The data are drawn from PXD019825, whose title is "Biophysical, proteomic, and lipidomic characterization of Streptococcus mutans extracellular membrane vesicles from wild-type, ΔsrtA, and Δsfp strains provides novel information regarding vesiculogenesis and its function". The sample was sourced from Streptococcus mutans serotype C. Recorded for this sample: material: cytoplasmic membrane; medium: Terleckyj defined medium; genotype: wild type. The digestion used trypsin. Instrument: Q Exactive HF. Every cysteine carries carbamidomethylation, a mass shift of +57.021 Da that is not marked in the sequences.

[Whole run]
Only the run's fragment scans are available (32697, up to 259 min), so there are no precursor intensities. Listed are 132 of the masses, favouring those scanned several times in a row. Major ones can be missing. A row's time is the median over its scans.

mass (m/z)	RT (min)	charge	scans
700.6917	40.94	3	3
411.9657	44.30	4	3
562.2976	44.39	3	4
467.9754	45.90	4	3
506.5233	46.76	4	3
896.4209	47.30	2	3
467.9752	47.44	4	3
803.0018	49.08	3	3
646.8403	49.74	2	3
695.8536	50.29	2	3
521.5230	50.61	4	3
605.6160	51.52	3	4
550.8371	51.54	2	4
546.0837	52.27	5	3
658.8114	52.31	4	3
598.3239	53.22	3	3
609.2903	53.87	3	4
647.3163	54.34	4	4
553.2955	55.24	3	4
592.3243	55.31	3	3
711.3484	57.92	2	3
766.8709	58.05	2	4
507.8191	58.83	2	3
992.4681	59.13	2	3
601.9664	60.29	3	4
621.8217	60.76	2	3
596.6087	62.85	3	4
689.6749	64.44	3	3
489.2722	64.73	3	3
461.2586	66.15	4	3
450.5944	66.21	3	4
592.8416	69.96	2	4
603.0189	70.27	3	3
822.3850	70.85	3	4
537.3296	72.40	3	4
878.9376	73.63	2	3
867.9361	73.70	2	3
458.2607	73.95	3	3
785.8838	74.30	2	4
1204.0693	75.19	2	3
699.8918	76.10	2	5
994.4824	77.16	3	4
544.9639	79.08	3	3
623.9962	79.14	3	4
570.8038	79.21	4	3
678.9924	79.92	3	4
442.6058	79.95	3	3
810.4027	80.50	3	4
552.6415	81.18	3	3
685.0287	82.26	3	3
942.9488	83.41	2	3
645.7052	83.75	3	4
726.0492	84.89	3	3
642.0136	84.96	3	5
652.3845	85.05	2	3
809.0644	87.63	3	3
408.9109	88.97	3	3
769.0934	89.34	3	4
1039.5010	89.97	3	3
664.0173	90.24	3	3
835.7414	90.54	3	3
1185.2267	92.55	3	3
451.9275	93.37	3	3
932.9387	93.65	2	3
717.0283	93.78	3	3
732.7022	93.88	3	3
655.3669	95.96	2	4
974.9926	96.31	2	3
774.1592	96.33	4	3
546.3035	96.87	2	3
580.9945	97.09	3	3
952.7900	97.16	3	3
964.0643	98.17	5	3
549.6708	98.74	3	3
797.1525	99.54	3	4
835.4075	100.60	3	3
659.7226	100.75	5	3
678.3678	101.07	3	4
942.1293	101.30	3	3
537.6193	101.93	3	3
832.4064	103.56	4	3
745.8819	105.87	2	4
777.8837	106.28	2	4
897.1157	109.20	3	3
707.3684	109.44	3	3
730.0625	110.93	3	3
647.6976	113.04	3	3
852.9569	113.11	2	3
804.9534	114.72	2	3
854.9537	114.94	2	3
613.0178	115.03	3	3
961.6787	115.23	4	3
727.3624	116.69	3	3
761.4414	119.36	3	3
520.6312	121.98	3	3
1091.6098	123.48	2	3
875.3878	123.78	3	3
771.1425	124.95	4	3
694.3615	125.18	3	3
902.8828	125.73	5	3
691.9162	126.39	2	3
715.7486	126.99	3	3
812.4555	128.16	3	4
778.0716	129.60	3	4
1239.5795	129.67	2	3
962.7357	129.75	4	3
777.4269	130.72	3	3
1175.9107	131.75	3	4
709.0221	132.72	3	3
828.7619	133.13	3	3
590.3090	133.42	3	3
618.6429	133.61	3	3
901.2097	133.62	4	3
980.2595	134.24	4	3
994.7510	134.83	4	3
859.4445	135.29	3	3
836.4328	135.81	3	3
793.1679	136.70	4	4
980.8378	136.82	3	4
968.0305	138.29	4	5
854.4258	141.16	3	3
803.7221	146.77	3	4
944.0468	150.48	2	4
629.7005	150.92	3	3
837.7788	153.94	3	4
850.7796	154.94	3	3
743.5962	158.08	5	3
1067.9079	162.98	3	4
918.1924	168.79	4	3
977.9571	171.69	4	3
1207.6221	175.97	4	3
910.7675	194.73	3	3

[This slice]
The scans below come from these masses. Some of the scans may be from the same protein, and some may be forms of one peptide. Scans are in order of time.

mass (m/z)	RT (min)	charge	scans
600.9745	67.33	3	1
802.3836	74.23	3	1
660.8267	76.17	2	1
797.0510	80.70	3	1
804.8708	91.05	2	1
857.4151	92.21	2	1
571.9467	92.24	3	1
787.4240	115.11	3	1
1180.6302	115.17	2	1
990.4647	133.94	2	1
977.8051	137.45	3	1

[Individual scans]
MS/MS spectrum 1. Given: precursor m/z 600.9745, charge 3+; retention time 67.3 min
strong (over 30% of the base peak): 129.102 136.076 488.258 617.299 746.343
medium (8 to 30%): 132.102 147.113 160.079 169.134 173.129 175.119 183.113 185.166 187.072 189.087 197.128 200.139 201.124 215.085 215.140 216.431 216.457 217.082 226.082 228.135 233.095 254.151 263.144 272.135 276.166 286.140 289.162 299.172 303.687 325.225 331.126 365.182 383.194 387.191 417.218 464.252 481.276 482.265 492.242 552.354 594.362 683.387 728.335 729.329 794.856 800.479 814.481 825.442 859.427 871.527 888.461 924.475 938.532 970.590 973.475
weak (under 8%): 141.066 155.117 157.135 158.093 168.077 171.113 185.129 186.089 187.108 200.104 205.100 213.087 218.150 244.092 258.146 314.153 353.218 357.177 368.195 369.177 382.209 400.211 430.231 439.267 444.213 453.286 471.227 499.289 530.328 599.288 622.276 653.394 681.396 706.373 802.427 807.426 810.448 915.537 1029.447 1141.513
Peptide matches: {"QGITVLSENLEEAQNR": "near certain, 99%"}
What each peak is: y1 at 175.12, y2 at 289.16, y3 at 417.22, y4 at 488.26, y5 at 617.30, y6 at 746.34, y7 at 859.43, y8 at 973.48, b2 at 186.09, b3 at 299.17, b5 at 499.29, y2-NH3 at 272.14, y4-NH3 at 471.23, y5-H2O at 599.29, y6-H2O at 728.34, b2-H2O at 168.08, b4-H2O at 382.21, b4-NH3 at 383.19, b5-H2O at 481.28, b5-NH3 at 482.27, b6-H2O at 594.36, b7-H2O at 681.40, b9-H2O at 924.48, a2 at 158.09, int SEN at 331.13, int ENL at 357.18

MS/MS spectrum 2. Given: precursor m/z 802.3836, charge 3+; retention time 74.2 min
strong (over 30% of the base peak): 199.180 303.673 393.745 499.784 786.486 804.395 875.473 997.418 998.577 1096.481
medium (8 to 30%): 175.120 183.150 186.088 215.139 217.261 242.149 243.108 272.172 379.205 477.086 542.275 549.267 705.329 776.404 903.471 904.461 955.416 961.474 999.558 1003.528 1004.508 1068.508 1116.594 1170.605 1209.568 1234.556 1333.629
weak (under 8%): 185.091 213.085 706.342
Peptide matches: {"EHAISTQDDVIQIDNISM(+15.99)MTK": "likely, 75%", "EHAISTQDDVIQIDNISMM(+15.99)TK": "long shot, 15%"}
What each peak is under the best match: y3 at 379.21, y8 at 955.42, y9 at 1068.51, b9 at 997.42, b10 at 1096.48, b11 at 1209.57, y5-CH4SO at 549.27, y9-CH4SO at 1004.51
Further peaks fit a co-eluting peptide: LQHYYVVYGSQNNQLIIGDPDPSVKVTR/4 at m/z 801.67, with y1 at 175.12, b2 at 242.15, b5 at 705.33, b6 at 804.40, b7 at 903.47, y11 at 1170.61

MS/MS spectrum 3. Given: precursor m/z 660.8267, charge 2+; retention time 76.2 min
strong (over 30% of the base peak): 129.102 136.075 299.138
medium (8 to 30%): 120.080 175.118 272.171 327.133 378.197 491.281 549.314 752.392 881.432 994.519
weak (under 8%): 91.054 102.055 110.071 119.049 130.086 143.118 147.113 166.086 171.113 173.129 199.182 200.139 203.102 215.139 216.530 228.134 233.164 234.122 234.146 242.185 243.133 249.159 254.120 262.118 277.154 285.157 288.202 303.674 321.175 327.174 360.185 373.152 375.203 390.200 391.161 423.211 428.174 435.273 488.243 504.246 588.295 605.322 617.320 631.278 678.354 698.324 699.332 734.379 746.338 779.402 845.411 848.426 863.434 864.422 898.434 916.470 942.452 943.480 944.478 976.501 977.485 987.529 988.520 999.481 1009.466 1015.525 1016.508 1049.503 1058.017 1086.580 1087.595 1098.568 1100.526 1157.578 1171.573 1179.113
Peptide matches: {"YYIEFNLGSSK": "near certain, 99%"}
What each peak is: y1 at 147.11, y2 at 234.15, y3 at 321.18, y4 at 378.20, y5 at 491.28, y6 at 605.32, y7 at 752.39, y8 at 881.43, y9 at 994.52, y10 at 1157.58, b2 at 327.13, y1-H2O at 129.10, y1-NH3 at 130.09, y4-H2O at 360.19, y6-NH3 at 588.30, y7-H2O at 734.38, y9-H2O at 976.50, y9-NH3 at 977.49, a2 at 299.14, int LG-CO at 143.12, int LG at 171.11, int NL-CO at 200.14, int IE-CO at 215.14, int NL at 228.13, int FN-CO at 234.12, int IE at 243.13, int YI-CO at 249.16, int FN at 262.12, int YI at 277.15, int NLG at 285.16, int EFN-H2O at 373.15, int FNL at 375.20, int IEF at 390.20, int EFN at 391.16, int IEFN at 504.25, Imm-E at 102.06, Imm-F at 120.08, Imm-Y at 136.08
Further peaks fit a co-eluting peptide: IKPSRFEEVVATTSLNRPGASDYTENFIR/5 at m/z 660.34, with y1 at 175.12, b2 at 242.19, y2 at 288.20, y3 at 435.27, y4 at 549.31, y5 at 678.35, y6 at 779.40

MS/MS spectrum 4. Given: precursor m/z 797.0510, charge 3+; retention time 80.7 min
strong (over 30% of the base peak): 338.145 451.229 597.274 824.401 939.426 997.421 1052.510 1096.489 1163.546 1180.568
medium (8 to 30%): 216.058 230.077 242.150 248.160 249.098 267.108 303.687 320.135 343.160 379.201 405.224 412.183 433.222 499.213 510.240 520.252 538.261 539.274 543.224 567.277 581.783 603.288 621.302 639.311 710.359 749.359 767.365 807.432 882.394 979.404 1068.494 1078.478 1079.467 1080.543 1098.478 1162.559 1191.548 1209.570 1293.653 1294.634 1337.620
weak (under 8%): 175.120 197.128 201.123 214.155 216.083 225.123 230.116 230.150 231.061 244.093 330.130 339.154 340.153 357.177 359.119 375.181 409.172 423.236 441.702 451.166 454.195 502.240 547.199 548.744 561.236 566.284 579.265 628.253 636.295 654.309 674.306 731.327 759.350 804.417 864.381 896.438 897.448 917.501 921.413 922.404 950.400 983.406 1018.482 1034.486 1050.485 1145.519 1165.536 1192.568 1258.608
Peptide matches: {"EHAISTQDDVIQIDNISMMTK": "near certain, 99%"}
What each peak is: y2 at 248.16, y3 at 379.20, y4 at 510.24, y5 at 597.27, y6 at 710.36, y7 at 824.40, y8 at 939.43, y9 at 1052.51, y10 at 1180.57, y11 at 1293.65, b2 at 267.11, b3 at 338.15, b4 at 451.23, b5 at 538.26, b6 at 639.31, b7 at 767.37, b8 at 882.39, b8++ at 441.70, b9 at 997.42, b9++ at 499.21, b10 at 1096.49, b10++ at 548.74, b11 at 1209.57, b12 at 1337.62, y2-H2O at 230.15, y5-H2O at 579.27, y8-H2O at 921.41, y8-NH3 at 922.40, y10-H2O at 1162.56, y10-NH3 at 1163.55, y10-H2O++ at 581.78, b2-H2O at 249.10, b3-H2O at 320.14, b4-H2O at 433.22, b5-H2O at 520.25, b6-H2O at 621.30, b7-H2O at 749.36, b7-H2O++ at 375.18, b8-H2O at 864.38, b9-H2O at 979.40, b10-H2O at 1078.48, b10-NH3 at 1079.47, a4 at 423.24, a10 at 1068.49, int IS at 201.12, int IQ-CO at 214.16, int DN at 230.08, int DD at 231.06, int IQ at 242.15, int QD at 244.09, int DDV at 330.13, int IDN at 343.16, int QID at 357.18, int QDD at 359.12, int SMMT at 451.17

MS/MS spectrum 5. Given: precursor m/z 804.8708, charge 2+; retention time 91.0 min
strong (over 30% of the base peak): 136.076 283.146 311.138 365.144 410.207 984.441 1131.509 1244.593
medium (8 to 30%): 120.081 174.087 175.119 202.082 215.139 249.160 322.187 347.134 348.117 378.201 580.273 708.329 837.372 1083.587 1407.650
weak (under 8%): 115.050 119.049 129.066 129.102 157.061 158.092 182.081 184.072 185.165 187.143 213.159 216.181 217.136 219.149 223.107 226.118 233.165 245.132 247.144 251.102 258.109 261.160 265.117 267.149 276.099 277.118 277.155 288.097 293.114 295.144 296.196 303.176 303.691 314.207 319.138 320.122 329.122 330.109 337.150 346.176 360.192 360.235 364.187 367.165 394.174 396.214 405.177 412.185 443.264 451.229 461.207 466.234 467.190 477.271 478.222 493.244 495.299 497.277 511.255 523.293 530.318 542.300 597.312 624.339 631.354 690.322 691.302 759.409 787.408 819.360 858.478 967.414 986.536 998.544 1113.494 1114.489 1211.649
Peptide matches: {"NSYLFFEQEEFR": "near certain, 99%"}
What each peak is: y1 at 175.12, y2 at 322.19, y3 at 451.23, y4 at 580.27, y5 at 708.33, y6 at 837.37, y7 at 984.44, y8 at 1131.51, y9 at 1244.59, y10 at 1407.65, b2 at 202.08, b3 at 365.14, y1-NH3 at 158.09, y5-H2O at 690.32, y5-NH3 at 691.30, y6-H2O at 819.36, y7-NH3 at 967.41, y8-H2O at 1113.49, y8-NH3 at 1114.49, b2-H2O at 184.07, b3-H2O at 347.13, b3-NH3 at 348.12, b4-NH3 at 461.21, a2 at 174.09, a3 at 337.15, int SY-CO at 223.11, int LF-CO at 233.17, int YL-CO at 249.16, int SY at 251.10, int EQ at 258.11, int LF at 261.16, int FF-CO at 267.15, int FE at 277.12, int YL at 277.16, int FF at 295.14, int SYL-H2O at 346.18, int SYL at 364.19, int FEQ at 405.18, int SYLF at 511.26, Imm-F at 120.08, Imm-Y at 136.08

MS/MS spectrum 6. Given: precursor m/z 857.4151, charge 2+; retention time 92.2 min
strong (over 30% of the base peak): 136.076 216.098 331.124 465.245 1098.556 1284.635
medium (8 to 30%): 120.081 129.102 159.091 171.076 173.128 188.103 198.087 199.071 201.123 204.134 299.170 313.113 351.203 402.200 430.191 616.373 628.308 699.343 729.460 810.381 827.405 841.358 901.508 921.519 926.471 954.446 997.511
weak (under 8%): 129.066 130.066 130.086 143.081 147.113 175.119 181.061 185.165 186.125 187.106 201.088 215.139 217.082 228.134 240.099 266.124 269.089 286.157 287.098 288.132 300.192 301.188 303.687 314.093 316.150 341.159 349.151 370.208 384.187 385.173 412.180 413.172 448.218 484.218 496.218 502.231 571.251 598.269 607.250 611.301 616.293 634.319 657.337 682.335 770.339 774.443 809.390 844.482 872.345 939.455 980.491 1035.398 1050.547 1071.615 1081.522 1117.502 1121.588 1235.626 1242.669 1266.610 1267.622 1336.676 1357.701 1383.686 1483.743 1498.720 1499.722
Peptide matches: {"NTDVWTAVQAYNFGK": "near certain, 99%"}
What each peak is: y1 at 147.11, y2 at 204.13, y3 at 351.20, y4 at 465.25, y5 at 628.31, y6 at 699.34, y7 at 827.41, y8 at 926.47, y9 at 997.51, y10 at 1098.56, y11 at 1284.64, y13 at 1498.72, b2 at 216.10, b3 at 331.12, b4 at 430.19, y1-H2O at 129.10, y1-NH3 at 130.09, y2-H2O at 186.13, y2-NH3 at 187.11, y4-NH3 at 448.22, y7-NH3 at 810.38, y9-NH3 at 980.49, y10-NH3 at 1081.52, b2-H2O at 198.09, b2-NH3 at 199.07, b3-H2O at 313.11, b4-H2O at 412.18, b7-H2O at 770.34, a2 at 188.10, a4 at 402.20, int TD at 217.08, int VQ at 228.13, int VW at 286.16, int WT at 288.13, int AVQ at 299.17, int TDV at 316.15, int AYN at 349.15, int AVQA at 370.21, int AYNF at 496.22, int TDVW at 502.23, Imm-F at 120.08, Imm-Y at 136.08, Imm-W at 159.09, y13 isotope at 1499.72

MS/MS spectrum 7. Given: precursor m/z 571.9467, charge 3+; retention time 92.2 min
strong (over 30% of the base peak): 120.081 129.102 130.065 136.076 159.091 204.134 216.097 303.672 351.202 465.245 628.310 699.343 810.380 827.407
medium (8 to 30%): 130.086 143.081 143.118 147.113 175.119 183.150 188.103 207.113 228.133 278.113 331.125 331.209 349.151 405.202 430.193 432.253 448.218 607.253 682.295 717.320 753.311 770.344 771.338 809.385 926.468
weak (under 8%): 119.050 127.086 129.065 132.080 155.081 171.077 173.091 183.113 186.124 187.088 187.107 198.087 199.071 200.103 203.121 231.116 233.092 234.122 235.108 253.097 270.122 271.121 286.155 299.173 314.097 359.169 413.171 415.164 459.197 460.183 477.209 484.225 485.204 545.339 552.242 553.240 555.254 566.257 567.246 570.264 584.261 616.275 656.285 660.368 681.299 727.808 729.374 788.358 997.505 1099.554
Same neutral mass as scan 6, at another charge and at about the same time. Shared peaks include scan 6's y2, y3, y4, y5, y6, y7, y8 and y9.
Peptide matches: {"NTDVWTAVQAYNFGK": "near certain, 99%"}
What each peak is: y1 at 147.11, y2 at 204.13, y3 at 351.20, y4 at 465.25, y5 at 628.31, y6 at 699.34, y7 at 827.41, y8 at 926.47, y9 at 997.51, b2 at 216.10, b3 at 331.13, b4 at 430.19, b5 at 616.28, b6 at 717.32, b7 at 788.36, y1-H2O at 129.10, y1-NH3 at 130.09, y2-H2O at 186.12, y2-NH3 at 187.11, y4-NH3 at 448.22, y7-NH3 at 810.38, b2-H2O at 198.09, b2-NH3 at 199.07, b3-NH3 at 314.10, b4-NH3 at 413.17, b7-H2O at 770.34, b7-NH3 at 771.34, a2 at 188.10, int TA-H2O at 155.08, int TA at 173.09, int QA at 200.10, int AY-CO at 207.11, int VQ at 228.13, int AY at 235.11, int YN at 278.11, int VW at 286.16, int AVQ at 299.17, int AYN at 349.15, int WTA at 359.17, int QAYN at 477.21, Imm-F at 120.08, Imm-Y at 136.08, Imm-W at 159.09

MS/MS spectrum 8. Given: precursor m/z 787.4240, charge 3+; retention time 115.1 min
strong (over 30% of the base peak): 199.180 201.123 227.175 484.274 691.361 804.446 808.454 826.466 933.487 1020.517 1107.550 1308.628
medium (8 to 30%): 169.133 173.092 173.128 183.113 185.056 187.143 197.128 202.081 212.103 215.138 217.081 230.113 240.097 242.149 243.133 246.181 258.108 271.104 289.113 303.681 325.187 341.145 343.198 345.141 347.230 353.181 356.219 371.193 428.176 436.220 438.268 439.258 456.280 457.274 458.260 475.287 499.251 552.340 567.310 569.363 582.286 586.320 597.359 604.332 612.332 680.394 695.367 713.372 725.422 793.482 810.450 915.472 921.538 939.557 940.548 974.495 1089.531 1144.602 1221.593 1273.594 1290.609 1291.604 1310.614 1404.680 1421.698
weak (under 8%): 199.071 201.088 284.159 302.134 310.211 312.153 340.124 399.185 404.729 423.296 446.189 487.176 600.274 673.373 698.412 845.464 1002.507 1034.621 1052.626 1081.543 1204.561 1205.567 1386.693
Peptide matches: {"LLEQLQTIISNSSELSEQTVK": "near certain, 99%"}
What each peak is: y2 at 246.18, y3 at 347.23, y4 at 475.29, y5 at 604.33, y6 at 691.36, y7 at 804.45, y8 at 933.49, y9 at 1020.52, y10 at 1107.55, y11 at 1221.59, y12 at 1308.63, y13 at 1421.70, b2 at 227.18, b3 at 356.22, b4 at 484.27, b5 at 597.36, b6 at 725.42, b7 at 826.47, b8 at 939.56, b9 at 1052.63, y4-H2O at 457.27, y4-NH3 at 458.26, y5-H2O at 586.32, y8-H2O at 915.47, y9-H2O at 1002.51, y10-H2O at 1089.53, y11-NH3 at 1204.56, y12-H2O at 1290.61, y12-NH3 at 1291.60, y13-NH3 at 1404.68, b7-H2O at 808.45, b8-H2O at 921.54, b9-H2O at 1034.62, a2 at 199.18, a4 at 456.28, a5 at 569.36, int IS-CO at 173.13, int IS-H2O at 183.11, int TI-CO at 187.14, int TI-H2O at 197.13, int SE-H2O at 199.07, int IS at 201.12, int SN at 202.08, int QT-H2O at 212.10, int TI at 215.14, int SE at 217.08, int QT at 230.11, int EQ-H2O at 240.10, int QL at 242.15, int LE at 243.13, int EQ at 258.11, int SNS-H2O at 271.10, int SNS at 289.11, int LQT-H2O at 325.19, int LQT at 343.20, int SEQ at 345.14, int LEQ-H2O at 353.18, int LEQ at 371.19, int SEQT at 446.19, int EQLQ at 499.25, y11-NH3 isotope at 1205.57

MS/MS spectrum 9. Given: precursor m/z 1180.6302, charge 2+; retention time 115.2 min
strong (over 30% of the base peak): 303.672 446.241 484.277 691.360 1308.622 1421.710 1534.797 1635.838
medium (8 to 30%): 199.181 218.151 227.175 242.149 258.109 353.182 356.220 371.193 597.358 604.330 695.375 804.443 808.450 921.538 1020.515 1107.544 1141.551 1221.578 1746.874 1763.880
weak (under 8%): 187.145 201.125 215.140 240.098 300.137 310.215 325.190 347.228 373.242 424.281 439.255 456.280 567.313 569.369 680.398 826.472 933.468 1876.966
Same neutral mass as scan 8, at another charge and at about the same time. Recurring here: scan 8's y5, y6, y7, y9, y10, y11, y12 and y13.
Peptide matches: {"LLEQLQTIISNSSELSEQTVK": "near certain, 99%"}
What each peak is: y3 at 347.23, y5 at 604.33, y6 at 691.36, y7 at 804.44, y9 at 1020.52, y10 at 1107.54, y11 at 1221.58, y12 at 1308.62, y13 at 1421.71, y14 at 1534.80, y15 at 1635.84, y16 at 1763.88, y17 at 1876.97, b2 at 227.18, b3 at 356.22, b4 at 484.28, b5 at 597.36, b7 at 826.47, y16-NH3 at 1746.87, b7-H2O at 808.45, b8-H2O at 921.54, a2 at 199.18, a4 at 456.28, int TI-CO at 187.15, int IS at 201.13, int TI at 215.14, int EQ-H2O at 240.10, int QL at 242.15, int EQ at 258.11, int LEQ-H2O at 353.18, int LEQ at 371.19

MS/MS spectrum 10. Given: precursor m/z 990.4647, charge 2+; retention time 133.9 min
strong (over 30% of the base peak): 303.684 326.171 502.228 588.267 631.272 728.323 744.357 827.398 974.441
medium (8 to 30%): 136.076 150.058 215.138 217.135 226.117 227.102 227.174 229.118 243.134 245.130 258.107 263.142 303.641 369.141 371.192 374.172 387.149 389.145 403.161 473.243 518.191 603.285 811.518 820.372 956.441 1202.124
Peptide matches: no confident match

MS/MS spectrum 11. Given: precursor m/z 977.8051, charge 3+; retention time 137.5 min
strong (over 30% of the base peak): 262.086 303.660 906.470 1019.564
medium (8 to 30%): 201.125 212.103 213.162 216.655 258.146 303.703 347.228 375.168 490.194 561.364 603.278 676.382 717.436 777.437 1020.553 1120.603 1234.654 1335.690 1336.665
Peptide matches: {"M(+15.99)NLDLFNDLFNNETNTIETDTLSIK": "near certain, 99%"}
What each peak is: y3 at 347.23, y5 at 561.36, y6 at 676.38, y7 at 777.44, y8 at 906.47, y9 at 1019.56, y10 at 1120.60, y11 at 1234.65, y12 at 1335.69, b2 at 262.09, b3 at 375.17, b4 at 490.19, b5 at 603.28, int LS at 201.13

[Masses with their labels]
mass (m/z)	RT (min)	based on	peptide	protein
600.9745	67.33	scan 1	QGITVLSENLEEAQNR	Lysozyme family protein (A0AAX1K456)
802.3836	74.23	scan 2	EHAISTQDDVIQIDNISM(+15.99)MTK (site uncertain)	DUF3137 domain-containing protein (A0AAX1K1G5)
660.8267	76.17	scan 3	YYIEFNLGSSK	DUF3137 domain-containing protein (A0AAX1K1G5)
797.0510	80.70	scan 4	EHAISTQDDVIQIDNISMMTK	DUF3137 domain-containing protein (A0AAX1K1G5)
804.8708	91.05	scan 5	NSYLFFEQEEFR	DUF3137 domain-containing protein (A0AAX1K1G5)
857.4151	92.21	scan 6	NTDVWTAVQAYNFGK	Lysozyme family protein (A0AAX1K456)
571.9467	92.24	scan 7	NTDVWTAVQAYNFGK	Lysozyme family protein (A0AAX1K456)
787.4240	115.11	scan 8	LLEQLQTIISNSSELSEQTVK	DUF3137 domain-containing protein (A0AAX1K1G5)
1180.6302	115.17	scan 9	LLEQLQTIISNSSELSEQTVK	DUF3137 domain-containing protein (A0AAX1K1G5)
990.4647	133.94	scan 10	unknown	-
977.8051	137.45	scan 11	M(+15.99)NLDLFNDLFNNETNTIETDTLSIK	DUF3137 domain-containing protein (A0AAX1K1G5)

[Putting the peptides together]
- Scans 1, 6 and 7: 2 peptides of Lysozyme family protein (IGS65_002845, A0AAX1K456). These scans cover residues 92-122 of its 204 residues.
- Scans 2, 3, 4, 5, 8, 9 and 11: 5 peptides of DUF3137 domain-containing protein (IGS65_007945, A0AAX1K1G5). These scans cover residues 1-46, 103-125 and 219-239 of its 291 residues.